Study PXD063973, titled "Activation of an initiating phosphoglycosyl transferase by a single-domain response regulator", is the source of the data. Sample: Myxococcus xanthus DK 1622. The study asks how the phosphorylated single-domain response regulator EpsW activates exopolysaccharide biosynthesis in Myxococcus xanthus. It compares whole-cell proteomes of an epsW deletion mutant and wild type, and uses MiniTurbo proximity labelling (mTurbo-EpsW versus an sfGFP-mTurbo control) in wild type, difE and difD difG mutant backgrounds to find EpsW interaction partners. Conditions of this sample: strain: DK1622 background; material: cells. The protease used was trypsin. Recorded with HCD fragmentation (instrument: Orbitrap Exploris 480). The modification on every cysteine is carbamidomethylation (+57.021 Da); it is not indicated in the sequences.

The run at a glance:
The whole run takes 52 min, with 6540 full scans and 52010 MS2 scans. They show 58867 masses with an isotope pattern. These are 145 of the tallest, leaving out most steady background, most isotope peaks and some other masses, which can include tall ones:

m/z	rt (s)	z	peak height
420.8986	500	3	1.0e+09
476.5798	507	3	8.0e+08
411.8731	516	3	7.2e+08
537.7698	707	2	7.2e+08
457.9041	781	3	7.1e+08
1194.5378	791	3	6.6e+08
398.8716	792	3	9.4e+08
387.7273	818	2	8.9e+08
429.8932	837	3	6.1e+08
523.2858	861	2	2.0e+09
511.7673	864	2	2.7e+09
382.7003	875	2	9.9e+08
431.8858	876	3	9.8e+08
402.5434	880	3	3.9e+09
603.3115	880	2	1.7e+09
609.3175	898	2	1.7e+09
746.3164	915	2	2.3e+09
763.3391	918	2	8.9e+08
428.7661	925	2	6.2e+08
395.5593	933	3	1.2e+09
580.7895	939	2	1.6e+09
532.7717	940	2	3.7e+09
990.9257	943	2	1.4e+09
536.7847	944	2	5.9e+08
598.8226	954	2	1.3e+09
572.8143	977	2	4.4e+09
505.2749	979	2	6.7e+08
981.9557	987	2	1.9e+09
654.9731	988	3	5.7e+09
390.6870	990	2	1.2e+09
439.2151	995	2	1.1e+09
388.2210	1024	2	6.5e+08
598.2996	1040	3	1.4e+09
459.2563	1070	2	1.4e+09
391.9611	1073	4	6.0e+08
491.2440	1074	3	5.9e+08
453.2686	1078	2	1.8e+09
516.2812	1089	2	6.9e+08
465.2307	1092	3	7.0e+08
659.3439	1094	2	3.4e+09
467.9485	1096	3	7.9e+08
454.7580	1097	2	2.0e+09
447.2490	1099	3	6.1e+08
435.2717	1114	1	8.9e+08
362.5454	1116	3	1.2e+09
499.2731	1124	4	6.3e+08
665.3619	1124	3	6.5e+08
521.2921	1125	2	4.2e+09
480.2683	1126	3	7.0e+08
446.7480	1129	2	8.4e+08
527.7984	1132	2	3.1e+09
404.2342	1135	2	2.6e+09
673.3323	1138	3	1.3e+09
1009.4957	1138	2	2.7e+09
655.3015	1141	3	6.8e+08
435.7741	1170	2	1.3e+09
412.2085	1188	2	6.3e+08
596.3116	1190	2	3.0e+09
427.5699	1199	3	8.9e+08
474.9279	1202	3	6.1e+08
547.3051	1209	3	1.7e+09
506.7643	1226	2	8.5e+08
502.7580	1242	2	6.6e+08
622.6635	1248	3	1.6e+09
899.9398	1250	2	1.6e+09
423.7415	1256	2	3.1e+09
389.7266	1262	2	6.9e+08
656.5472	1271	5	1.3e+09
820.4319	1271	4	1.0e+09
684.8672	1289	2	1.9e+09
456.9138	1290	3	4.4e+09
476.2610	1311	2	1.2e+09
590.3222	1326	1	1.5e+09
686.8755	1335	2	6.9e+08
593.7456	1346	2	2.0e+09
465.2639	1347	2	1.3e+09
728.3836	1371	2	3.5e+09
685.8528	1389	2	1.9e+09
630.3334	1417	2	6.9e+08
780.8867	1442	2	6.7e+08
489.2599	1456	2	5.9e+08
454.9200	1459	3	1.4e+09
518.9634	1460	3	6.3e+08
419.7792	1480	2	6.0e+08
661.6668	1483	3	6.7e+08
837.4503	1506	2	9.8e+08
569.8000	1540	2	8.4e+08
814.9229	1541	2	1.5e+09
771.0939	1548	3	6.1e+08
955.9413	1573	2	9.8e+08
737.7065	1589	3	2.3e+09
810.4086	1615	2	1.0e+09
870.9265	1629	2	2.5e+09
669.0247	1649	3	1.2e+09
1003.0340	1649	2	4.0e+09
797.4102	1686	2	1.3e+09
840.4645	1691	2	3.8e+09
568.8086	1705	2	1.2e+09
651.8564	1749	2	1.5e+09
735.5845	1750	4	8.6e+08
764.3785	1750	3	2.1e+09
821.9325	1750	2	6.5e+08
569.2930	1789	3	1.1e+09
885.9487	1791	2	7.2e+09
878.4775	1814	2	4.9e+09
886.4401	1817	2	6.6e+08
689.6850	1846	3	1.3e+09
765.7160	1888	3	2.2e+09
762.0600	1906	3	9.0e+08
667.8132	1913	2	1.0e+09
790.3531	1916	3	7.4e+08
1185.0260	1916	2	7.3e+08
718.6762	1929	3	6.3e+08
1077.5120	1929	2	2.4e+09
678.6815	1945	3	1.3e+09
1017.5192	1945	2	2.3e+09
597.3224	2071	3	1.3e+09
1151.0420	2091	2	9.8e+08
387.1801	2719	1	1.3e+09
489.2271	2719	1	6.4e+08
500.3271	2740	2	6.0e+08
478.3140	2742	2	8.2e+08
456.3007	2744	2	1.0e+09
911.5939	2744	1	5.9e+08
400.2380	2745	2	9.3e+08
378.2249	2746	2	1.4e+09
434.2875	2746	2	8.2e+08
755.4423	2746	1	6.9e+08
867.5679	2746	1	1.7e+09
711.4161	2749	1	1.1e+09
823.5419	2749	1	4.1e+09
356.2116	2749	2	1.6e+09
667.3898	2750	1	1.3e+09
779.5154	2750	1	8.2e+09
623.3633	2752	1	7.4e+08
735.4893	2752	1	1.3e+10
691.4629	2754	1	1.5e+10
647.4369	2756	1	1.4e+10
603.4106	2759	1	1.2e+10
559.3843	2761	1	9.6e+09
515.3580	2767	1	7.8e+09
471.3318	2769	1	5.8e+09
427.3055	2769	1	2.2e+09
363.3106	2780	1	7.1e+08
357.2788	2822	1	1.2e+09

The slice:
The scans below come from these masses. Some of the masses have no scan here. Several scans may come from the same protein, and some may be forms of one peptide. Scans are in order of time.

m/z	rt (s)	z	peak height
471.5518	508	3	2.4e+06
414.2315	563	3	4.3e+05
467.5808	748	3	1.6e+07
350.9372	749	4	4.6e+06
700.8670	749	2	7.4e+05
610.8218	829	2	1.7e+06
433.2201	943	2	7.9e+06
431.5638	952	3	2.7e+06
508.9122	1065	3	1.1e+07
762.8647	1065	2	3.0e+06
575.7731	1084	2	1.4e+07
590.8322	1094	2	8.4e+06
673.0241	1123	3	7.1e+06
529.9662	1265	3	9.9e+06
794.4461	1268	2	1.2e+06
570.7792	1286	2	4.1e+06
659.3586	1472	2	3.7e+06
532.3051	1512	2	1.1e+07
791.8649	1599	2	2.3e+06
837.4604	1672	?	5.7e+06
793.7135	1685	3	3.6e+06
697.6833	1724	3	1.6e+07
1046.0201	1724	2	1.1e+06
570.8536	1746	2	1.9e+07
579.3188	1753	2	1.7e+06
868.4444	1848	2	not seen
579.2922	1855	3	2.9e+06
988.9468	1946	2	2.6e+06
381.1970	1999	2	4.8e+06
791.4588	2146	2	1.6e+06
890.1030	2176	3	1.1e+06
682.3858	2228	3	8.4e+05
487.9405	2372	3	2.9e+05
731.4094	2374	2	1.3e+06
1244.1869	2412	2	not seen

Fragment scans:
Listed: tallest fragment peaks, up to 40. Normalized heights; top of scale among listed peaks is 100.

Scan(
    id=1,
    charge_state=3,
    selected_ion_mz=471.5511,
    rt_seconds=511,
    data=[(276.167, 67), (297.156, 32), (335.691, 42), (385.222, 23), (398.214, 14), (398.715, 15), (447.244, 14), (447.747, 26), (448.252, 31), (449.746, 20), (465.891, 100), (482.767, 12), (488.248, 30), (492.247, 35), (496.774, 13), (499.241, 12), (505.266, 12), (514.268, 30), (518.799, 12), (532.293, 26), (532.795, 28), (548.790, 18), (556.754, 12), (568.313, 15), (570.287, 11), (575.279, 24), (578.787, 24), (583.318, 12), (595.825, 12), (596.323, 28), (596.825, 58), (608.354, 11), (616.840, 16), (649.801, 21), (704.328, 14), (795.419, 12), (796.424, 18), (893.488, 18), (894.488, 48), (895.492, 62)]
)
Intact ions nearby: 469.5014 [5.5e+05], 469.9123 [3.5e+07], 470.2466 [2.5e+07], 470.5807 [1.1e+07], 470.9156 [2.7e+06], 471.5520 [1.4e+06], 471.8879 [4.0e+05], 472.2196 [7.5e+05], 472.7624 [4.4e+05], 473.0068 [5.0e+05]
Peak identities: y2 at 276.167 | y4 at 488.248 | y5 at 575.279 | y6 at 704.328 | y9++ at 499.241 | y10++ at 556.754 | y12++ at 649.801
ID: NSVDHGVESPDTR
Probability: 0.99
Other possibilities: nothing close

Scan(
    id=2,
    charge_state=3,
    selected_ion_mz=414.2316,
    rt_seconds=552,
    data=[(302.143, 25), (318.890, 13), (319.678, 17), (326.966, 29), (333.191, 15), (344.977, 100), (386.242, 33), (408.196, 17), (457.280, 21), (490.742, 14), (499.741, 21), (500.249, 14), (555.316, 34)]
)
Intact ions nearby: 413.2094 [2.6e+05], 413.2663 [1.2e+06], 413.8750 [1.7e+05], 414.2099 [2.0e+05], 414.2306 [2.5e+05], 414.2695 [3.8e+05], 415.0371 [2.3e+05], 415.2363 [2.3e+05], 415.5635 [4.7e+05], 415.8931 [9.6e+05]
Peak identities: y4 at 386.242 | y5 at 457.280 | b5 at 555.316 | b6-H2O++ at 319.678
ID: MARPVTQAPAAK
Probability: 0.90
Other possibilities: nothing close

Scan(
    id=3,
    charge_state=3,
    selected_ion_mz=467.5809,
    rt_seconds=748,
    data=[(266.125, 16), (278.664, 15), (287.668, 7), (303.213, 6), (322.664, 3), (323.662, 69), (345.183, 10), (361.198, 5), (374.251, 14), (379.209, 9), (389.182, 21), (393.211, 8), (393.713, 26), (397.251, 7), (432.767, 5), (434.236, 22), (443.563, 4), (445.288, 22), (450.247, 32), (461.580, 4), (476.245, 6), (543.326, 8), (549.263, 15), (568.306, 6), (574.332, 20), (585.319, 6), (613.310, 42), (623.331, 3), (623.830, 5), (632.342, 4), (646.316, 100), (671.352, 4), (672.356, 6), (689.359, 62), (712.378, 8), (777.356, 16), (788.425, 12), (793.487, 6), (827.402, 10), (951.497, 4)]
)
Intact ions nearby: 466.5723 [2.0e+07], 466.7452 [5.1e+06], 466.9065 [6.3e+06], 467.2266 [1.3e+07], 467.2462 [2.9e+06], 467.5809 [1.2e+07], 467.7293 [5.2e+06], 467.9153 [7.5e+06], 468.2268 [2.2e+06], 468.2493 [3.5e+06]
Peak identities: y2 at 303.213 | y3 at 374.251 | y4 at 445.288 | y5 at 574.332 | y5++ at 287.668 | y6 at 689.359 | y6++ at 345.183 | y7 at 788.425 | y8 at 951.497 | y8++ at 476.245 | y10++ at 568.306 | y11++ at 632.342 | b2 at 266.125 | b3 at 379.209 | b4 at 450.247 | b5 at 613.310 | b6 at 712.378 | b7 at 827.402 | y5-H2O++ at 278.664 | y6-H2O at 671.352 | y11-H2O++ at 623.331 | y11-NH3++ at 623.830 | b3-H2O at 361.198 | a5 at 585.319 | p-H2O+++ at 461.580
ID: HQLAYVDEAAKR
Probability: 0.99
Other possibilities: nothing close

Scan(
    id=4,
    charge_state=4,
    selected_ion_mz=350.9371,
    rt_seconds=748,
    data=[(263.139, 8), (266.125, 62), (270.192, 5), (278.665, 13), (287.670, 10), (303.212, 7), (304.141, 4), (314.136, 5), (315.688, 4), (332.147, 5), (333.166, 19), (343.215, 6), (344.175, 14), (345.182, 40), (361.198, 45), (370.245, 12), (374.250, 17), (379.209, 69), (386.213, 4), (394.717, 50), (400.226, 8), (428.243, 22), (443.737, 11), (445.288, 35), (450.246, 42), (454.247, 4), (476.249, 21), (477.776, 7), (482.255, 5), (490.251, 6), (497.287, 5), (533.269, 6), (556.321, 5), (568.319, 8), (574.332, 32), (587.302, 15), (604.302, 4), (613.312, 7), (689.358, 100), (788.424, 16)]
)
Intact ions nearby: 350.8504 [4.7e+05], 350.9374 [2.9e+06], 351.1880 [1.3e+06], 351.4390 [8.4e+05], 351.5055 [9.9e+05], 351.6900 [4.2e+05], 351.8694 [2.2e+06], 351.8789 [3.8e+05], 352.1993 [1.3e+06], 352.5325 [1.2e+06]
The same neutral mass as scan 3, in a different charge state and at about the same time. Shared peaks include that scan's y3, y4, y5, y5++, y6, y6++, y7 and y8++.
Peak identities: y2 at 303.212 | y3 at 374.250 | y4 at 445.288 | y5 at 574.332 | y5++ at 287.670 | y6 at 689.358 | y6++ at 345.182 | y7 at 788.424 | y7++ at 394.717 | y8++ at 476.249 | b2 at 266.125 | b3 at 379.209 | b4 at 450.246 | b5 at 613.312 | y5-H2O at 556.321 | y5-H2O++ at 278.665 | b3-H2O at 361.198 | YV internal at 263.139
ID: HQLAYVDEAAKR
Probability: 0.99
Other possibilities: nothing close

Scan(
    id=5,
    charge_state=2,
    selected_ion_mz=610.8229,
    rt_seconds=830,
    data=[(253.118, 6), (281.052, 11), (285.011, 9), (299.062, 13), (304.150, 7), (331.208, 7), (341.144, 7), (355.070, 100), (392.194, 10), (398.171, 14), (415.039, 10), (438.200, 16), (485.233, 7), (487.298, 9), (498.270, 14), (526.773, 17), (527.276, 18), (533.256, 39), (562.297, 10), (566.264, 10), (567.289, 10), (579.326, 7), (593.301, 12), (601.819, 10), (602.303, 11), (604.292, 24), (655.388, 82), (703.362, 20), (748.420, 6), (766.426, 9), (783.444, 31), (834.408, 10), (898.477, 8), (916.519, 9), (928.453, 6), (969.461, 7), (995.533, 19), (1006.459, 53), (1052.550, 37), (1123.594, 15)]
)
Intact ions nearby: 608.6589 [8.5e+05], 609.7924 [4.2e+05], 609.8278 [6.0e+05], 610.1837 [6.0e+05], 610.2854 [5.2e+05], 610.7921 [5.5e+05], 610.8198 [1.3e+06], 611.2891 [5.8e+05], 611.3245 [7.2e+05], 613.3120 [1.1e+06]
Peak identities: y3 at 331.208 | y5 at 487.298 | y7 at 655.388 | y8 at 783.444 | y9 at 898.477 | y10 at 995.533 | y10++ at 498.270 | y11 at 1052.550 | y11++ at 526.773 | y12 at 1123.594 | y12++ at 562.297 | b5 at 438.200 | b6 at 566.264 | y8-NH3 at 766.426 | p-H2O++ at 601.819 | p-NH3++ at 602.303 | PDQ internal at 341.144 | GPDQ internal at 398.171 | y11++ 13C at 527.276
ID: PAGPDQPAGVGVR
Probability: 0.99
Other possibilities: nothing close

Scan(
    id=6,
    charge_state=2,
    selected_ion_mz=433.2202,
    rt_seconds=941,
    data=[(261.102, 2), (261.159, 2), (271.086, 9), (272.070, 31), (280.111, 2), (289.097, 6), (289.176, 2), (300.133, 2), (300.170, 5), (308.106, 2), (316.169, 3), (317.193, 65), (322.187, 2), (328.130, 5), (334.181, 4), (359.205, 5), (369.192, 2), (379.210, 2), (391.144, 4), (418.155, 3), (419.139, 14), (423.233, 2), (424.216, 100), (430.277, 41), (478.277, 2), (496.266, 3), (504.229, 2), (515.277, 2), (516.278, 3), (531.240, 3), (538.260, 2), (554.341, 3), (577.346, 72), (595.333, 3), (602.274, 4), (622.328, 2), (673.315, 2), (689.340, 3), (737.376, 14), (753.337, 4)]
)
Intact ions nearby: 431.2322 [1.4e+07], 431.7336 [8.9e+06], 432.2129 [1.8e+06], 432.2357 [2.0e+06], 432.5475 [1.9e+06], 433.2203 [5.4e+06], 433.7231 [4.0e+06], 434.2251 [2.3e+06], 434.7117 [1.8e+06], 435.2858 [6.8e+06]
Peak identities: y3 at 317.193 | y4 at 430.277 | y5 at 577.346 | y5++ at 289.176 | y6 at 737.376 | y6++ at 369.192 | b2 at 289.097 | y3-NH3 at 300.170 | b2-H2O at 271.086 | b2-NH3 at 272.070 | b3-H2O at 418.155 | b3-NH3 at 419.139 | b4-H2O at 531.240 | b5-H2O at 602.274 | b6-H2O at 673.315 | a2 at 261.102 | p-H2O++ at 424.216 | FI internal at 261.159 | CF-CO internal at 280.111 | CF internal at 308.106
ID: QCFIAAR
Probability: 0.99
Other possibilities: nothing close

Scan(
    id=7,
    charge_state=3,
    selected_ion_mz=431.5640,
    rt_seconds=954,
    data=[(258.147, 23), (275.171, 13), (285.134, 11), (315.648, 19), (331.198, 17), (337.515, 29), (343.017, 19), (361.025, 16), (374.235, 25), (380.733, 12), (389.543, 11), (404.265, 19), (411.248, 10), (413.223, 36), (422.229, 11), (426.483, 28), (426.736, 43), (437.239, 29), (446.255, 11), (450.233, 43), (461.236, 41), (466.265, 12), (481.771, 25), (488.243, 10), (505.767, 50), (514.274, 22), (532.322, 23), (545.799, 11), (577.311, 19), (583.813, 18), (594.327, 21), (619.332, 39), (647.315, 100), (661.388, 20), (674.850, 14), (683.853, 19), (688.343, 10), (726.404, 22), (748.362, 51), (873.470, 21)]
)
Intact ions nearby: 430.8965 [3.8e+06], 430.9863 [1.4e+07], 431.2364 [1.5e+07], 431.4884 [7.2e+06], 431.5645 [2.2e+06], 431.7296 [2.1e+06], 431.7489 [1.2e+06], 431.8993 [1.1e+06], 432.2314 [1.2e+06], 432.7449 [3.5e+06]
Peak identities: y3 at 411.248 | y5 at 661.388 | y5++ at 331.198 | y6++ at 380.733 | y7++ at 446.255 | y8++ at 481.771 | y10++ at 545.799
ID: EAGAAMVHLHVR as its M+2 isotope
Probability: 0.85
Other possibilities: nothing close

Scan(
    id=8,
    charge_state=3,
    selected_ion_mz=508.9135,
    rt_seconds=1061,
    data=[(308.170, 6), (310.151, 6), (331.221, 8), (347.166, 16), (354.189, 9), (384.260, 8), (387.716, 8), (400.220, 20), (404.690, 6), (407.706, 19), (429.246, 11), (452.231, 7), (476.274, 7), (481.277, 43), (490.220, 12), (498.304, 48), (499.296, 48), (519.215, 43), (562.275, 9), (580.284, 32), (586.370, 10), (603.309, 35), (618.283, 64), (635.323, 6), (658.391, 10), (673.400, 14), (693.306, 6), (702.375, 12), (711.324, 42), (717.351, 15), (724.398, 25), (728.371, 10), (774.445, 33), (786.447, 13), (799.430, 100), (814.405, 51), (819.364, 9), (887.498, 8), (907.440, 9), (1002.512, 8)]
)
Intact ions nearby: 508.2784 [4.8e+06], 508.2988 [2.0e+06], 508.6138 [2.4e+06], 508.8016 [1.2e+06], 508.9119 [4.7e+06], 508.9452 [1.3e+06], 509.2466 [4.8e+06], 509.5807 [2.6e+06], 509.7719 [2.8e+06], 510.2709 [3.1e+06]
Peak identities: y3 at 347.166 | y5 at 519.215 | y6 at 618.283 | y7 at 717.351 | y8 at 814.405 | y8++ at 407.706 | b6 at 580.284 | b7 at 711.324 | b8++ at 404.690 | b9 at 907.440 | b6-H2O at 562.275 | b7-H2O at 693.306 | HGI internal at 308.170
ID: GHGISQMPVVGDDGR
Probability: 0.99
Other possibilities: nothing close
Further peaks fit a co-eluting peptide: KALANPEPVIEDAR (3+, m/z 508.28): b4 at 384.260 | b5 at 498.304 | y5 at 603.309 | y6 at 702.375 | b7 at 724.398 | y7 at 799.430

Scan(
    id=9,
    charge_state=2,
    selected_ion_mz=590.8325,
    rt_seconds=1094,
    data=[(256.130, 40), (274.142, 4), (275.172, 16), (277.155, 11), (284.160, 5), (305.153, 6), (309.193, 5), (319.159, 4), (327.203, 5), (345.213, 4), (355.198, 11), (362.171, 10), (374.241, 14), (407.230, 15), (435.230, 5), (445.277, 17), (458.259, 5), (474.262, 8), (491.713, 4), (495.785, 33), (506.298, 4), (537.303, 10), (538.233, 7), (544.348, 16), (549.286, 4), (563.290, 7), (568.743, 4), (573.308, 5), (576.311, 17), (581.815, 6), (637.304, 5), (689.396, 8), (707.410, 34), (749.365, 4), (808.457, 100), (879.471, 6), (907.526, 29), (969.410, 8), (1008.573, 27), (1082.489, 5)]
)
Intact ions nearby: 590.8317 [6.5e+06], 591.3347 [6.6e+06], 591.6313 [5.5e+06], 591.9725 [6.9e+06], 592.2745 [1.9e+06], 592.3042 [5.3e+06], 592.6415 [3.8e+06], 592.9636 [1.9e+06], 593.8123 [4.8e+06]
Peak identities: y3 at 275.172 | y4 at 374.241 | y5 at 445.277 | y6 at 544.348 | y7 at 707.410 | y8 at 808.457 | y9 at 907.526 | y10 at 1008.573 | b3 at 274.142 | y10-H2O++ at 495.785 | b3-H2O at 256.130 | b4-H2O at 355.198 | VAVG internal at 327.203
ID: ATTVTYVAVGAK
Probability: 0.99
Other possibilities: nothing close

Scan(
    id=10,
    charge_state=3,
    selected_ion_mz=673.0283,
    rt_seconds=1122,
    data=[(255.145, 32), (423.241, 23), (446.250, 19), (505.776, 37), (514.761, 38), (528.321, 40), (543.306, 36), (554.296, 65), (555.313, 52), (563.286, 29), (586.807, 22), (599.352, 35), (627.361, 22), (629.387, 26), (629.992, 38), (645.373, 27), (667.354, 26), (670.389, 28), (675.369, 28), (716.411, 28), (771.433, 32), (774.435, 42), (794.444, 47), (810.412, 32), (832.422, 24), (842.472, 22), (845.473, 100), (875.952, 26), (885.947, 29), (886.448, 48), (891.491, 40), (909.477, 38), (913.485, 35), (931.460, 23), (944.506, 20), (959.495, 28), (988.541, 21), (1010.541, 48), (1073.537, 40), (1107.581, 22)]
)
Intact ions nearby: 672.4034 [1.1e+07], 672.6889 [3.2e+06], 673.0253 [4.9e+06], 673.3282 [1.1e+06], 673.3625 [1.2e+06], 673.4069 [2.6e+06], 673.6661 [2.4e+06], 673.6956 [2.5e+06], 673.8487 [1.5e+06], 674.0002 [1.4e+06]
Peak identities: y6 at 675.369 | y7 at 774.435 | y8 at 845.473 | y8++ at 423.241 | b5 at 645.373 | b6 at 716.411 | b8 at 959.495 | b9 at 1073.537 | b10++ at 586.807 | b5-H2O at 627.361 | p-NH3+++ at 667.354
ID: LREVFAQDNVAVVKDGEK
Probability: 0.90
Other possibilities: nothing close
Further peaks fit a co-eluting peptide: GFSTDEAAASAPAATAAPAAAAK (3+, m/z 673.33): y7 at 599.352 | y8 at 670.389 | y9 at 771.433 | y10 at 842.472

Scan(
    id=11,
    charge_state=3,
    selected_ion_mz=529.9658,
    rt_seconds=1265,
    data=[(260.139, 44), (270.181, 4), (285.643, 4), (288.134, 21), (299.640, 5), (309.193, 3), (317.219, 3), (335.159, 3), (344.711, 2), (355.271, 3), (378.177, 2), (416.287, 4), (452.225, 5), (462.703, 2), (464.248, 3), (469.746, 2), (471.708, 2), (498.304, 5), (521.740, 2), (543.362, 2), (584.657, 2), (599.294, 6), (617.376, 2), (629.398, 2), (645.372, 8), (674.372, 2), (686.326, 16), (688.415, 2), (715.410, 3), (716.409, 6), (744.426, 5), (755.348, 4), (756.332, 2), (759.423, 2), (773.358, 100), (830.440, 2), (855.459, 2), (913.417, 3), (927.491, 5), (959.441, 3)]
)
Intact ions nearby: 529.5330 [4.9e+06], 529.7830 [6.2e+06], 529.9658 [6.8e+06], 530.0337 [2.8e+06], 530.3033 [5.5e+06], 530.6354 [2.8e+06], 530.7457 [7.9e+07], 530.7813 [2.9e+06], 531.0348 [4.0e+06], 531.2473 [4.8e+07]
Against scan 10, the neutral mass is about 429.19 Da lighter. Recurring here: that scan's b5 and b6. Moved by the same mass: that scan's y8 to 416.287 (y4 here).
Peak identities: y4 at 416.287 | y6 at 629.398 | y7 at 744.426 | b4 at 498.304 | b5 at 645.372 | b6 at 716.409 | y8-NH3 at 855.459 | a5 at 617.376 | a6 at 688.415
ID: LREVFAQDNVAVVK
Probability: 0.90
Other possibilities: nothing close
Further peaks fit a co-eluting peptide: TWSSFYNR (2+, m/z 530.75): b2 at 288.134 | y3 at 452.225 | y4 at 599.294 | y5 at 686.326 | y6 at 773.358 | y7 at 959.441

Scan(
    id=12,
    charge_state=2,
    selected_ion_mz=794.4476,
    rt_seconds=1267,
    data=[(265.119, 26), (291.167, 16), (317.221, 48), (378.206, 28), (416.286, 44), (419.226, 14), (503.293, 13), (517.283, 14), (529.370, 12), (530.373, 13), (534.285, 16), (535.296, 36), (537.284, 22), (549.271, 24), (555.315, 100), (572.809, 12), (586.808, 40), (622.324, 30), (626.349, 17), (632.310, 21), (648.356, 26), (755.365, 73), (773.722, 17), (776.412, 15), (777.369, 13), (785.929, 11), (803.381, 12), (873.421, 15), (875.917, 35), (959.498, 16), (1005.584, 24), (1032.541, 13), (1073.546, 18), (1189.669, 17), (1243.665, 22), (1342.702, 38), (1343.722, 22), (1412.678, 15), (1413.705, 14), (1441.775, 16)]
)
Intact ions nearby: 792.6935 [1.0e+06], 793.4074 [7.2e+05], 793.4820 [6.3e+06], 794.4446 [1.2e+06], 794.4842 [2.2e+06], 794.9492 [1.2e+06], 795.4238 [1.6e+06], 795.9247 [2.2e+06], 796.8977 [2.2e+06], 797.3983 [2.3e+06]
Relative to scan 10, the neutral mass is about 429.18 Da lighter. Recurring here: scan 10's b8, b9 and b10++. Moved by the same mass: that scan's y8 to 416.286 (y4 here).
Peak identities: y4 at 416.286 | y11 at 1189.669 | b8 at 959.498 | b9 at 1073.546 | b10++ at 586.808 | b11 at 1243.665 | b11++ at 622.324 | b12 at 1342.702 | b13 at 1441.775 | y10-NH3++ at 537.284 | p-NH3++ at 785.929
ID: LREVFAQDNVAVVK
Probability: 0.98
Other possibilities: nothing close

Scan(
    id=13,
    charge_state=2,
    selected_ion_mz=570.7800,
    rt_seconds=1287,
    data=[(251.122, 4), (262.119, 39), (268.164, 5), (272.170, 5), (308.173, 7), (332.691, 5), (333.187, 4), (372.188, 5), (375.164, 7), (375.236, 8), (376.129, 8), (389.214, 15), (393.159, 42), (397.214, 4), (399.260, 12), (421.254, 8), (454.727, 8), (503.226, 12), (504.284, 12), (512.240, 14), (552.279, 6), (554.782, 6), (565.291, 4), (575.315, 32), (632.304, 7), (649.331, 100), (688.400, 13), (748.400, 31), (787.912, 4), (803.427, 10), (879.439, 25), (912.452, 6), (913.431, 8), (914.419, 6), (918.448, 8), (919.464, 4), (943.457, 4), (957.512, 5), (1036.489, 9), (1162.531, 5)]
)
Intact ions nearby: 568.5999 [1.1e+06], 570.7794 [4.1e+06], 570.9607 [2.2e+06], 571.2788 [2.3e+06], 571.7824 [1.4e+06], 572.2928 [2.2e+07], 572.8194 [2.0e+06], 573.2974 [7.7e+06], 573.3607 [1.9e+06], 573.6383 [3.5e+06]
Peak identities: y3 at 389.214 | y4 at 552.279 | y5 at 649.331 | y6 at 748.400 | y7 at 879.439 | b2 at 262.119 | b3 at 393.159 | y3-NH3 at 372.188 | y5-NH3 at 632.304 | b3-NH3 at 376.129 | PYN internal at 375.164 | PYNQ internal at 503.226
ID: NFMVPYNQK
Probability: 0.99
Other possibilities: nothing close
Further peaks fit a co-eluting peptide: HGLLKDEDDLAESLR (3+, m/z 570.96): b3 at 308.173 | y3 at 375.236 | b4 at 421.254 | y5 at 575.315 | y6 at 688.400 | y7 at 803.427 | y8 at 918.448

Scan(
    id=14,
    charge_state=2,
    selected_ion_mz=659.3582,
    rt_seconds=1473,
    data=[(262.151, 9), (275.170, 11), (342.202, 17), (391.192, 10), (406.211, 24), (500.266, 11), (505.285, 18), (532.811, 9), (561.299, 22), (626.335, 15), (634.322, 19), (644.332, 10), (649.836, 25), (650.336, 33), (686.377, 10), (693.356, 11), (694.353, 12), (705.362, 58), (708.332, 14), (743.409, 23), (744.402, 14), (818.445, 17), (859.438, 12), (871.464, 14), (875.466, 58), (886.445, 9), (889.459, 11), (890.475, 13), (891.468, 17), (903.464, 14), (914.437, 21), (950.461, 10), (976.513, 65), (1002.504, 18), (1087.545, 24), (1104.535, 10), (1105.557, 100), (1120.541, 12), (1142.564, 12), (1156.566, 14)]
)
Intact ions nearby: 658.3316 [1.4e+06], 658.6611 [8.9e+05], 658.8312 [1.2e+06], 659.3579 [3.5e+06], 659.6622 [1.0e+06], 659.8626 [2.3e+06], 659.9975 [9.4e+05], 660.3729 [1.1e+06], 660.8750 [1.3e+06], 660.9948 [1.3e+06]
Peak identities: y2 at 275.170 | y3 at 406.211 | y4 at 505.285 | y5 at 634.322 | y6 at 705.362 | y7 at 818.445 | y8 at 875.466 | y9 at 976.513 | y10 at 1105.557 | b3 at 342.202 | b5 at 500.266 | y10-H2O at 1087.545
ID: VIETGIAEVMQK
Probability: 0.99
Other possibilities: nothing close

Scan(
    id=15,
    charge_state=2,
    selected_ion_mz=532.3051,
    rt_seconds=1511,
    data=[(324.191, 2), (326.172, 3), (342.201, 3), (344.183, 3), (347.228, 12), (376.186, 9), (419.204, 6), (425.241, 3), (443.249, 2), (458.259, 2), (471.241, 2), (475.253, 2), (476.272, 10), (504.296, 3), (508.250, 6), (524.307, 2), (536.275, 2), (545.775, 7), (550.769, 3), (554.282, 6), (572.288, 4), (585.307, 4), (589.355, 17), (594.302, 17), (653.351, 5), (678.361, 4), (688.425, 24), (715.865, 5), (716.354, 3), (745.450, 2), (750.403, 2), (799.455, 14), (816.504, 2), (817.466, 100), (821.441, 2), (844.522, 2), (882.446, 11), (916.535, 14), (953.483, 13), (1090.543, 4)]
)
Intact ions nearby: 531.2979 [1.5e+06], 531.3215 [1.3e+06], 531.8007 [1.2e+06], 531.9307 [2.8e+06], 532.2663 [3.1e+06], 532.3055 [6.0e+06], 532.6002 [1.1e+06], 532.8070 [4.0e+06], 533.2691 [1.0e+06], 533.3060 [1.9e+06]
Peak identities: y3 at 347.228 | y4 at 476.272 | y5 at 589.355 | y6 at 688.425 | y7 at 817.466 | y8 at 916.535 | b3 at 376.186 | b4 at 475.253 | y4-H2O at 458.259 | y7-H2O at 799.455 | EVL-H2O internal at 324.191 | LET-H2O internal at 326.172 | EVL internal at 342.201 | LET internal at 344.183 | VLET internal at 443.249 | EVLE internal at 471.241
ID: FVEVLETVK
Probability: 0.99
Other possibilities: nothing close

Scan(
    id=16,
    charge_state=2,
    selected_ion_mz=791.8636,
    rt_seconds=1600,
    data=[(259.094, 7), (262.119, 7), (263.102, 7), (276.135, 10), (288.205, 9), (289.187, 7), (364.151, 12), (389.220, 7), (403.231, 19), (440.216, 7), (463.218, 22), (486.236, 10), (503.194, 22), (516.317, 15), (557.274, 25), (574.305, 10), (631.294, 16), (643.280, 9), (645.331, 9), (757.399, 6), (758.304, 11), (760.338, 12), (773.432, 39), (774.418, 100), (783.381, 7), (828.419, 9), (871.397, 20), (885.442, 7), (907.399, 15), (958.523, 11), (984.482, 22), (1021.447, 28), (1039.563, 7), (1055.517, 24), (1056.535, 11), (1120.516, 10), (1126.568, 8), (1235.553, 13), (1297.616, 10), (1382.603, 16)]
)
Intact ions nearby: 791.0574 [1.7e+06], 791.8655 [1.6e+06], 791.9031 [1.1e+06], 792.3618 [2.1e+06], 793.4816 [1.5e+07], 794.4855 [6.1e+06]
Peak identities: y4 at 503.194 | y5 at 631.294 | y6 at 760.338 | y7 at 907.399 | y8 at 1021.447 | y9 at 1120.516 | y10 at 1235.553 | y11 at 1382.603 | b4 at 463.218 | y2-H2O at 259.094 | TFD internal at 364.151
ID: VTFDVNFEKPEEE
Probability: 0.99
Other possibilities: nothing close

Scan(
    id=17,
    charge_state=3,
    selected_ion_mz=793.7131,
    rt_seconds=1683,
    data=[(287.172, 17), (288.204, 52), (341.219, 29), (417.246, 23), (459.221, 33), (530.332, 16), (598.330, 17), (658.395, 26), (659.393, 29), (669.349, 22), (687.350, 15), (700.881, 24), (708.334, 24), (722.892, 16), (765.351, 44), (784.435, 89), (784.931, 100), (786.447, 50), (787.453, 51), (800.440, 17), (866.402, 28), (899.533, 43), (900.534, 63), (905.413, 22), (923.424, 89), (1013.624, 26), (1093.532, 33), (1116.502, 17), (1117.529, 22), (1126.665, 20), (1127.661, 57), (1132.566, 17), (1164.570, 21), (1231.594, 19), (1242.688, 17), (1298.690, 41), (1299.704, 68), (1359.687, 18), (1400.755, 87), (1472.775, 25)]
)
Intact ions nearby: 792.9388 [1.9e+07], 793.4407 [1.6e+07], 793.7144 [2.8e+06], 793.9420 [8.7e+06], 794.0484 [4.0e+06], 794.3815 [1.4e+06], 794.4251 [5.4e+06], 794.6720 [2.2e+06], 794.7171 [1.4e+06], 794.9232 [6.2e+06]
Peak identities: y8 at 708.334 | y9 at 765.351 | y10 at 866.402 | y11 at 923.424 | y13 at 1093.532 | y14 at 1164.570 | b9 at 1116.502 | y11-H2O at 905.413 | y23-NH3++ at 1117.529 | VAGL internal at 341.219
ID: QTEGKFDYFVAGLGTGGTMSGAGK
Probability: 0.90
Other possibilities: nothing close
Further peaks fit a co-eluting peptide: GKTGDNLLQQLELR (2+, m/z 792.94): b3 at 287.172 | y2 at 288.204 | y3 at 417.246 | b5 at 459.221 | y4 at 530.332 | y6 at 786.447 | y7 at 899.533 | y9 at 1126.665

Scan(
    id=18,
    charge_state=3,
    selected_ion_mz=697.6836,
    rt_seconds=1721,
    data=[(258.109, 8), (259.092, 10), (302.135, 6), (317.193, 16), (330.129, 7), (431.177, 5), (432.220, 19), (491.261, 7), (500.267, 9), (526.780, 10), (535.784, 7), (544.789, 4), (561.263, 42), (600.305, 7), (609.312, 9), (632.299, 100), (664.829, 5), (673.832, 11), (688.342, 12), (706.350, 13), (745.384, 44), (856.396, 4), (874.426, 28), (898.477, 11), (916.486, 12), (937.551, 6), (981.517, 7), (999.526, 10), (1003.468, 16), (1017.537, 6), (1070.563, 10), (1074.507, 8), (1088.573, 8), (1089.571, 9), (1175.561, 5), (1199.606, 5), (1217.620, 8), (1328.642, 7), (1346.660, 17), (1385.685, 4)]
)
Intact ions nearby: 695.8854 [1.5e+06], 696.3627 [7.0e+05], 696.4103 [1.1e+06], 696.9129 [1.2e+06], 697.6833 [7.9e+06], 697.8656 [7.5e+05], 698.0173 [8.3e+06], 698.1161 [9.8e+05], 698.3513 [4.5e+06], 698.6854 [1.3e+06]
Peak identities: y3 at 317.193 | y4 at 432.220 | y5 at 561.263 | y6 at 632.299 | y7 at 745.384 | y8 at 874.426 | y9 at 1003.468 | y10 at 1074.507 | y11 at 1175.561 | y13 at 1385.685 | b2 at 258.109 | b6 at 706.350 | b8 at 916.486 | b9 at 1017.537 | b10 at 1088.573 | b10++ at 544.789 | b11 at 1217.620 | b11++ at 609.312 | b12 at 1346.660 | b12++ at 673.832 | b6-H2O at 688.342 | b8-H2O at 898.477 | b9-H2O at 999.526 | b9-H2O++ at 500.267 | b10-H2O at 1070.563 | b10-H2O++ at 535.784 | b11-H2O at 1199.606 | b11-H2O++ at 600.305 | b12-H2O at 1328.642 | b12-H2O++ at 664.829 | EE internal at 259.092 | TAE internal at 302.135 | AEE internal at 330.129 | TAEE internal at 431.177 | b10 13C at 1089.571
ID: EQTPHLPITAEEIAEDAAR
Probability: 0.99
Other possibilities: nothing close

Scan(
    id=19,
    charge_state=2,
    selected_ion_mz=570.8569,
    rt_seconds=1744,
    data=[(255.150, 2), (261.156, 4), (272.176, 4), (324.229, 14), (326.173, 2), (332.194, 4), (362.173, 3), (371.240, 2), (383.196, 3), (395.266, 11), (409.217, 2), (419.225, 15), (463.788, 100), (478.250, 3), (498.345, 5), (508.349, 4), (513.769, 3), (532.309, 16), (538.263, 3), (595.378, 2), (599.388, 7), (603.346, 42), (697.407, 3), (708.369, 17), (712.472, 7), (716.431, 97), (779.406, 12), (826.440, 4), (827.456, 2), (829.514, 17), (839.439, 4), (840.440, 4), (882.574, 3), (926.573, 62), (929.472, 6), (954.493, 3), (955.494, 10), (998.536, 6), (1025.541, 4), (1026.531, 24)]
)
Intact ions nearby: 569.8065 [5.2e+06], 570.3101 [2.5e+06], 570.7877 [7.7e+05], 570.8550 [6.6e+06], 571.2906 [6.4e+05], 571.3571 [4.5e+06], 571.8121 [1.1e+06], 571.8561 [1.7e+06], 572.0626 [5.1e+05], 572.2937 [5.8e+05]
Peak identities: y3 at 261.156 | y4 at 332.194 | y5 at 419.225 | y6 at 532.309 | y7 at 603.346 | y8 at 716.431 | y9 at 829.514 | y10 at 926.573 | y10++ at 463.788 | IPI internal at 324.229 | PIIA internal at 395.266 | PIIAI internal at 508.349 | PIIAIS internal at 595.378
ID: TIPIIAISAGGK
Probability: 0.90
Other possibilities: nothing close
Further peaks fit a co-eluting peptide: DVFAGLEAYR (2+, m/z 570.79): b3 at 362.173 | y3 at 409.217 | y4 at 538.263 | y6 at 708.369 | y7 at 779.406 | y9 at 1025.541

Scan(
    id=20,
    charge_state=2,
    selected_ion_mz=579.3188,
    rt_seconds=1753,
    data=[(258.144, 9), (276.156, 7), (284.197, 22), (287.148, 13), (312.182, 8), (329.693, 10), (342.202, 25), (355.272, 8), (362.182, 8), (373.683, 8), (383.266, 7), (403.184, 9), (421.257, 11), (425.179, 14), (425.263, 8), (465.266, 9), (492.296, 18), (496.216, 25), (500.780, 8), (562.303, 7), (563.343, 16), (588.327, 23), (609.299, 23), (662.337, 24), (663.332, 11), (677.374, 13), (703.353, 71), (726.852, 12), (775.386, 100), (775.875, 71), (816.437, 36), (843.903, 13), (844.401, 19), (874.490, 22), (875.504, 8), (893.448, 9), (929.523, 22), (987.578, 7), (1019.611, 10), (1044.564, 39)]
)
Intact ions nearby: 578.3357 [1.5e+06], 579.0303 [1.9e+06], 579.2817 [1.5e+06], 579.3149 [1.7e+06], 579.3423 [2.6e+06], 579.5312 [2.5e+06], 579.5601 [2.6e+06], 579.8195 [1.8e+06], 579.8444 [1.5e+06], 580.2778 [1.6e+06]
Peak identities: y2 at 312.182 | y3 at 425.263 | y4 at 588.327 | y5 at 703.353 | y6 at 816.437 | y7 at 929.523 | y7++ at 465.266 | b3 at 342.202
ID: IDLIDYLHR
Probability: 0.99
Other possibilities: nothing close

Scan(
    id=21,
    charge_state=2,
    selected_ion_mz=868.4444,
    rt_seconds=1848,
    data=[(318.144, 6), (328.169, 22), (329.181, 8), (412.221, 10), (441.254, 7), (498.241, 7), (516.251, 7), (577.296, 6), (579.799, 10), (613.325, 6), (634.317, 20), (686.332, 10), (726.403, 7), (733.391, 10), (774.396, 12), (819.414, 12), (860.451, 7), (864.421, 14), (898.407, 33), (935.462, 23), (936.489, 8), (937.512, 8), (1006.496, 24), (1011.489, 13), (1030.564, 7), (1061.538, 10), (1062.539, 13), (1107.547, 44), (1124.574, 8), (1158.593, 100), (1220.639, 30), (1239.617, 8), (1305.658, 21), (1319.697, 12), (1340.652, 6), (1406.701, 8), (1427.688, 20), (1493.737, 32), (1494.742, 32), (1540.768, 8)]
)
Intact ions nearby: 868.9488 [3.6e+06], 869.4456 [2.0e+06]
Peak identities: y5 at 577.296 | y6 at 634.317 | y7 at 733.391 | y8 at 864.421 | y9 at 935.462 | y10 at 1006.496 | y11 at 1107.547 | y12 at 1220.639 | y13 at 1319.697 | y15++ at 774.396 | b5 at 516.251 | b5-H2O at 498.241 | PMV internal at 328.169 | PMVI internal at 441.254
ID: STPMVITAAMVGAETTR
Probability: 0.90
Other possibilities: nothing close
Further peaks fit a co-eluting peptide: VPISTDIIPDMGPEPR (2+, m/z 868.95): y6 at 686.332 | b7 at 726.403 | y8 at 898.407 | y9 at 1011.489 | y10 at 1124.574 | y12 at 1340.652 | y13 at 1427.688 | y14 at 1540.768

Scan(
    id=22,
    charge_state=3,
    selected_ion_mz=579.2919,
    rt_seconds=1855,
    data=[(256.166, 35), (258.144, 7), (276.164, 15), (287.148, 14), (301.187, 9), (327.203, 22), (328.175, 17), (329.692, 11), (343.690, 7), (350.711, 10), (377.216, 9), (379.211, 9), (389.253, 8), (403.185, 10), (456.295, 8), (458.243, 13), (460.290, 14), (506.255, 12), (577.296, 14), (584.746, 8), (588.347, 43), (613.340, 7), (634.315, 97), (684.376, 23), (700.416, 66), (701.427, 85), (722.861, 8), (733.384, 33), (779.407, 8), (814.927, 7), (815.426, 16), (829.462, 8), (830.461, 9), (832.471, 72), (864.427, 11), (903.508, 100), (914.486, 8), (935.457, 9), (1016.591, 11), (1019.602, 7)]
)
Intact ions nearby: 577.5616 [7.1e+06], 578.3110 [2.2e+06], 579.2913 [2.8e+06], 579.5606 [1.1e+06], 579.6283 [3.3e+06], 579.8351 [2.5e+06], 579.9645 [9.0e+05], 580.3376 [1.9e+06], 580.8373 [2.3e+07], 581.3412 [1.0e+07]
Same neutral mass as scan 21, at another charge and at about the same time. The peaks in common include that scan's y5, y6, y7, y8 and y9.
Peak identities: y2 at 276.164 | y3 at 377.216 | y4 at 506.255 | y5 at 577.296 | y6 at 634.315 | y7 at 733.384 | y8 at 864.427 | y9 at 935.457 | a3 at 258.144 | AETT internal at 403.185 | PMVITA internal at 613.340
ID: STPMVITAAMVGAETTR
Probability: 0.90
Other possibilities: nothing close
Further peaks fit a co-eluting peptide: AAIAMIQALTR (2+, m/z 579.84): b3 at 256.166 | b4 at 327.203 | y3 at 389.253 | b5 at 458.243 | y4 at 460.290 | y5 at 588.347 | y6 at 701.427 | y7 at 832.471 | y8 at 903.508 | y9 at 1016.591

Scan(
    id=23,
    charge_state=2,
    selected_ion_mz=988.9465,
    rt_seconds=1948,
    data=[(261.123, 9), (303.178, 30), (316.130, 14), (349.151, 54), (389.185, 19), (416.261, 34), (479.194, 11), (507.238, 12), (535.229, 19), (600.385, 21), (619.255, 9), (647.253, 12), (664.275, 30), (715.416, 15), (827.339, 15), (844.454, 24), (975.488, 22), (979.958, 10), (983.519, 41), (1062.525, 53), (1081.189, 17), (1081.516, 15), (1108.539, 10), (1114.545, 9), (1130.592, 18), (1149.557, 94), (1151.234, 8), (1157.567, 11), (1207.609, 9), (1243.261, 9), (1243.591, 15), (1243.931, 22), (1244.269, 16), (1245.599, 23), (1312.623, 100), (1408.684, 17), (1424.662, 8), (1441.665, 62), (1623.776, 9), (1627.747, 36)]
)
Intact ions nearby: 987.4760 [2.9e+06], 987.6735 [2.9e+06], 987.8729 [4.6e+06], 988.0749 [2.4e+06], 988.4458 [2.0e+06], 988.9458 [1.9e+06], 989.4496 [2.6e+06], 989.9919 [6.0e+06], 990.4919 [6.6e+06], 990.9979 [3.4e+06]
Peak identities: y3 at 303.178 | y4 at 416.261 | y6 at 600.385 | y7 at 715.416 | y8 at 844.454 | y9 at 975.488 | y10 at 1062.525 | y11 at 1149.557 | y12 at 1312.623 | y13 at 1441.665 | y14 at 1627.747 | b3 at 349.151 | b4 at 535.229 | b5 at 664.275 | b6 at 827.339 | b5-NH3 at 647.253 | a4 at 507.238 | WE internal at 316.130 | WEY internal at 479.194
ID: YGQWEYSSMEDAILAGR as its M+1 isotope
Probability: 0.99
Other possibilities: nothing close

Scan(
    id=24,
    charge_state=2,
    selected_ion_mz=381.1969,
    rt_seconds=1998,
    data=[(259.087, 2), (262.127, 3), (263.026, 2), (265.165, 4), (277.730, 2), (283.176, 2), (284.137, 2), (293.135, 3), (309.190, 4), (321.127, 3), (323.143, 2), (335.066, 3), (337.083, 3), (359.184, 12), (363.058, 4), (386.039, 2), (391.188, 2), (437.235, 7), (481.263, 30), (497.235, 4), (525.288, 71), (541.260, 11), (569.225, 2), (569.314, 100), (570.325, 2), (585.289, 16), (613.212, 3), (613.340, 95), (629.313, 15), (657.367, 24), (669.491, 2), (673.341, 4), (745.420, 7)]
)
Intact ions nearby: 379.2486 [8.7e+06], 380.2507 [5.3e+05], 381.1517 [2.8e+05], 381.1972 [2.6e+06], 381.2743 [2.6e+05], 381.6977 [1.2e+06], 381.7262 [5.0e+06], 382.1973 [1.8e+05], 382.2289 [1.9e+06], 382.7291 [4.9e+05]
Peak identities: nothing assigned
ID: none found

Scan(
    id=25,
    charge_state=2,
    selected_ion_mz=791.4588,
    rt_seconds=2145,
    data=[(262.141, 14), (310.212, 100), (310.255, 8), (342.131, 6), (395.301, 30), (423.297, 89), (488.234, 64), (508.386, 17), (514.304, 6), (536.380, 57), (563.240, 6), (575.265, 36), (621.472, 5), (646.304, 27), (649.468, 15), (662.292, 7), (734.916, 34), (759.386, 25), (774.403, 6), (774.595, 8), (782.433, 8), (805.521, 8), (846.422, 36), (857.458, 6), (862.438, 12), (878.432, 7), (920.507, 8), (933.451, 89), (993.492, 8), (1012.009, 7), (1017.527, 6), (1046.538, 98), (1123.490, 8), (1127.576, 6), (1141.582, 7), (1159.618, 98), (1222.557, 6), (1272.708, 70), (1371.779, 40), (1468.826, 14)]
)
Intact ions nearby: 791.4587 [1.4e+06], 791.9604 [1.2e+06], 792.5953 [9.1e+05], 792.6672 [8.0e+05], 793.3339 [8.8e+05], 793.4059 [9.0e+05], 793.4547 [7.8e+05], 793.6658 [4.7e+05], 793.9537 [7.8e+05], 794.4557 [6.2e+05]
Peak identities: y2 at 262.141 | y4 at 488.234 | y5 at 575.265 | y6 at 646.304 | y7 at 759.386 | y8 at 846.422 | y9 at 933.451 | y10 at 1046.538 | y11 at 1159.618 | y12 at 1272.708 | y13 at 1371.779 | y14 at 1468.826 | y14++ at 734.916 | b3 at 310.212 | b4 at 423.297 | b5 at 536.380 | b6 at 649.468 | b8-H2O at 805.521 | a4 at 395.301 | a5 at 508.386 | a6 at 621.472 | PED internal at 342.131
ID: IPVIILSSLASPEDK
Probability: 0.99
Other possibilities: nothing close

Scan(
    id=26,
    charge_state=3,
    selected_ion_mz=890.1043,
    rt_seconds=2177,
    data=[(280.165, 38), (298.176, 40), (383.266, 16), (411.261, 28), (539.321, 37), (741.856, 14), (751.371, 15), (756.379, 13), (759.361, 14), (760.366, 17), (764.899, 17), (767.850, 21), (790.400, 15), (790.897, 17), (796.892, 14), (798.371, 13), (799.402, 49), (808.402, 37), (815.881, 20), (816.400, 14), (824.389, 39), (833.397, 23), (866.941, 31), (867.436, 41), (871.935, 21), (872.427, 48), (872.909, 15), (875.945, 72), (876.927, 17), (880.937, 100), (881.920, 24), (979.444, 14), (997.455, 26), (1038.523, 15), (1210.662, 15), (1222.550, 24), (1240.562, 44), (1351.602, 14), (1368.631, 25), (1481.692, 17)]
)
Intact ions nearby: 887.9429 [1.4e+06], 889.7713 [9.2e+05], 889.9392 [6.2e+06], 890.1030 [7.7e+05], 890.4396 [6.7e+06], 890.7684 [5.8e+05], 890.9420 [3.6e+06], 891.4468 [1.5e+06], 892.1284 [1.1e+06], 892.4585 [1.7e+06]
Peak identities: nothing assigned
ID: unidentified

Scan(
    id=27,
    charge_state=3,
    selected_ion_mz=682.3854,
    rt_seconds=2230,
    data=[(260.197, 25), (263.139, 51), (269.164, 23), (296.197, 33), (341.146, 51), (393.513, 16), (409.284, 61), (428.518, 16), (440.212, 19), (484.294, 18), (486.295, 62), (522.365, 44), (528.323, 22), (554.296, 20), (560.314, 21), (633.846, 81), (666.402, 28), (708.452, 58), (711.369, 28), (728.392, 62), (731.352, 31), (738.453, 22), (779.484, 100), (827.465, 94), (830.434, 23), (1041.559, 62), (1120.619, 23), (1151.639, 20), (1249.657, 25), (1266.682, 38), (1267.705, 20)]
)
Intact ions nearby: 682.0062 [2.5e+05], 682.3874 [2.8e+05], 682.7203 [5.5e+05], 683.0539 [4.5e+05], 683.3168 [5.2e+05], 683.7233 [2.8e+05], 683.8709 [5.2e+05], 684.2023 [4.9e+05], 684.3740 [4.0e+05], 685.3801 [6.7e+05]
Peak identities: y2 at 260.197 | y4 at 486.295 | y6 at 728.392 | y7 at 827.465 | y9 at 1041.559 | y11 at 1266.682 | y11++ at 633.846 | b3 at 296.197 | b4 at 409.284 | b5 at 522.365 | b6 at 708.452 | b7 at 779.484 | y6-NH3 at 711.369 | y11-NH3 at 1249.657 | PQD internal at 341.146 | LIWA internal at 484.294
ID: PVVLIWAPQDVVQNPELK
Probability: 0.99
Other possibilities: nothing close

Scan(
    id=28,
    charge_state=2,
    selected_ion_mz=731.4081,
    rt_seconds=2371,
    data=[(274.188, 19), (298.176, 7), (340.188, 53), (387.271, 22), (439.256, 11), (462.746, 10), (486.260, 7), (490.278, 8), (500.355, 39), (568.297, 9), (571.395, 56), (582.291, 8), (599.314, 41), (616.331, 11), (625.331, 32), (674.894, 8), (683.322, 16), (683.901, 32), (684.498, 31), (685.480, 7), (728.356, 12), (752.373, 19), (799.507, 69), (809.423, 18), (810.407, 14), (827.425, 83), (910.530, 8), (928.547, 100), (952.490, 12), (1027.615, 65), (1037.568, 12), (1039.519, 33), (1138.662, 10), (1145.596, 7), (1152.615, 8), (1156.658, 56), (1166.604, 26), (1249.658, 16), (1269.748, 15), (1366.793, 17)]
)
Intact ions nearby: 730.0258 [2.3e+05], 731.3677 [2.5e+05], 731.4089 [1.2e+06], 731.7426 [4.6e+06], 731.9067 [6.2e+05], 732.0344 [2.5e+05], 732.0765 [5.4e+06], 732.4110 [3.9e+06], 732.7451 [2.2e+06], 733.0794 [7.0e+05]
Peak identities: y4 at 490.278 | y6 at 752.373 | y8 at 952.490 | y9 at 1039.519 | y10 at 1152.615 | y11 at 1249.658 | y11++ at 625.331 | y10-NH3++ at 568.297 | y11-H2O++ at 616.331
ID: LVPLSTVFDAFPR
Probability: 0.90
Other possibilities: nothing close
Further peaks fit a co-eluting peptide: DLKEQGGVPLEVEDLALLVR (3+, m/z 731.74): y2 at 274.188 | y3 at 387.271 | b4 at 486.260 | y4 at 500.355 | y5 at 571.395 | b7 at 728.356 | y7 at 799.507 | b8 at 827.425 | y8 at 928.547 | y9 at 1027.615 | b10 at 1037.568 | y10 at 1156.658 | b11 at 1166.604 | y11 at 1269.748 | y12 at 1366.793

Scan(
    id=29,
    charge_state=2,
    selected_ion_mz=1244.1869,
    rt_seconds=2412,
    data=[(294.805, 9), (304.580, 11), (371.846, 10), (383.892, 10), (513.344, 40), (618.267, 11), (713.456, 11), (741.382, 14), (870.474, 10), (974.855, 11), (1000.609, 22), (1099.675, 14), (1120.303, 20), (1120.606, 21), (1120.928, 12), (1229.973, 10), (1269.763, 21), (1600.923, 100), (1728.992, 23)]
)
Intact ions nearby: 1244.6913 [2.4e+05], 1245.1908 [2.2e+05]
Peak identities: y5 at 513.344 | y7 at 713.456 | y10 at 1000.609 | y11 at 1099.675 | y13 at 1269.763 | y16 at 1600.923 | y17 at 1728.992 | b8-H2O at 741.382
ID: VTLSDGSVQPYAGLVSSISLPGLVK
Probability: 0.90
Other possibilities: nothing close

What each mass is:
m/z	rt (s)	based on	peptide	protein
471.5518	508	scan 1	NSVDHGVESPDTR	frzE
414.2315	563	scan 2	MARPVTQAPAAK	frzE
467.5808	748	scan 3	HQLAYVDEAAKR	3-keto-5-aminohexanoate cleavage protein (Q1D466)
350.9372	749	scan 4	HQLAYVDEAAKR	3-keto-5-aminohexanoate cleavage protein (Q1D466)
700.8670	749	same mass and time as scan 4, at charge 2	HQLAYVDEAAKR	3-keto-5-aminohexanoate cleavage protein (Q1D466)
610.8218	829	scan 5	PAGPDQPAGVGVR	Response regulator (Q1DDC6)
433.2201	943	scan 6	QCFIAAR	Cystathionine beta-synthase (Q1DAQ3)
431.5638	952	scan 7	EAGAAMVHLHVR as its M+2 isotope	3-keto-5-aminohexanoate cleavage protein (Q1D466)
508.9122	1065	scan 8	GHGISQMPVVGDDGR	Cystathionine beta-synthase (Q1DAQ3)
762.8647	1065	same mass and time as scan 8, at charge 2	GHGISQMPVVGDDGR	Cystathionine beta-synthase (Q1DAQ3)
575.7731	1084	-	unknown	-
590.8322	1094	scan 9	ATTVTYVAVGAK	Amine oxidase domain-containing protein (Q1DAZ2)
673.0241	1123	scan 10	LREVFAQDNVAVVKDGEK	Cystathionine beta-synthase (Q1DAQ3)
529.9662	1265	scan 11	LREVFAQDNVAVVK	Cystathionine beta-synthase (Q1DAQ3)
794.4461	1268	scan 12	LREVFAQDNVAVVK	Cystathionine beta-synthase (Q1DAQ3)
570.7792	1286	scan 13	NFMVPYNQK	Amine oxidase domain-containing protein (Q1DAZ2)
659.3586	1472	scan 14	VIETGIAEVMQK	Serine/threonine protein kinase (Q1D418)
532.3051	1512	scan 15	FVEVLETVK	Response regulator (Q1DDC6)
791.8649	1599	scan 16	VTFDVNFEKPEEE	Serine/threonine protein kinase (Q1D418)
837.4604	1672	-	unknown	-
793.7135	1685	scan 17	QTEGKFDYFVAGLGTGGTMSGAGK	Cystathionine beta-synthase (Q1DAQ3)
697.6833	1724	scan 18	EQTPHLPITAEEIAEDAAR	3-keto-5-aminohexanoate cleavage protein (Q1D466)
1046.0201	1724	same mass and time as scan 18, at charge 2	EQTPHLPITAEEIAEDAAR	3-keto-5-aminohexanoate cleavage protein (Q1D466)
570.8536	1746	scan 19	TIPIIAISAGGK	Response regulator (Q1DDC6)
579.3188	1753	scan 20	IDLIDYLHR	Cystathionine beta-synthase (Q1DAQ3)
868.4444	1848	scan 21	STPMVITAAMVGAETTR	3-keto-5-aminohexanoate cleavage protein (Q1D466)
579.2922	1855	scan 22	STPMVITAAMVGAETTR	3-keto-5-aminohexanoate cleavage protein (Q1D466)
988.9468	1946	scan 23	YGQWEYSSMEDAILAGR as its M+1 isotope	Amine oxidase domain-containing protein (Q1DAZ2)
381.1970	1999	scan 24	unknown	-
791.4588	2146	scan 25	IPVIILSSLASPEDK	frzE
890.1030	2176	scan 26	unknown	-
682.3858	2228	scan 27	PVVLIWAPQDVVQNPELK	Serine/threonine protein kinase (Q1D418)
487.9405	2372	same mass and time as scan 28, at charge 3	LVPLSTVFDAFPR	frzE
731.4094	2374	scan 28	LVPLSTVFDAFPR	frzE
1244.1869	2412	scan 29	VTLSDGSVQPYAGLVSSISLPGLVK	Amine oxidase domain-containing protein (Q1DAZ2)

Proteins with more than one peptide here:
- Scans 1, 2, 25 and 28: 4 peptides of Gliding motility regulatory protein (frzE, P18769). These scans cover residues 323-335, 377-389, 646-657 and 733-747 of its 777 residues.
- Scans 3, 4, 7, 18, 21 and 22: 4 peptides of 3-keto-5-aminohexanoate cleavage protein (MXAN_4384, Q1D466). These scans cover residues 2-37, 40-51 and 210-221 of its 275 residues.
- Scans 5, 15 and 19: 3 peptides of Response regulator (MXAN_1087, Q1DDC6). These scans cover residues 78-90, 203-214 and 235-243 of its 249 residues.
- Scans 6, 8, 10, 11, 12, 17 and 20: 6 peptides of Cystathionine beta-synthase (MXAN_2041, Q1DAQ3). These scans cover residues 168-191, 256-262, 360-374, 419-436 and 444-452 of its 455 residues.
- Scans 9, 13, 23 and 29: 4 peptides of Amine oxidase domain-containing protein (MXAN_1943, Q1DAZ2). These scans cover residues 148-156, 240-264, 286-297 and 413-429 of its 437 residues.
- Scans 14, 16 and 27: 3 peptides of Serine/threonine protein kinase (MXAN_4434, Q1D418). These scans cover residues 34-51, 300-311 and 712-724 of its 724 residues.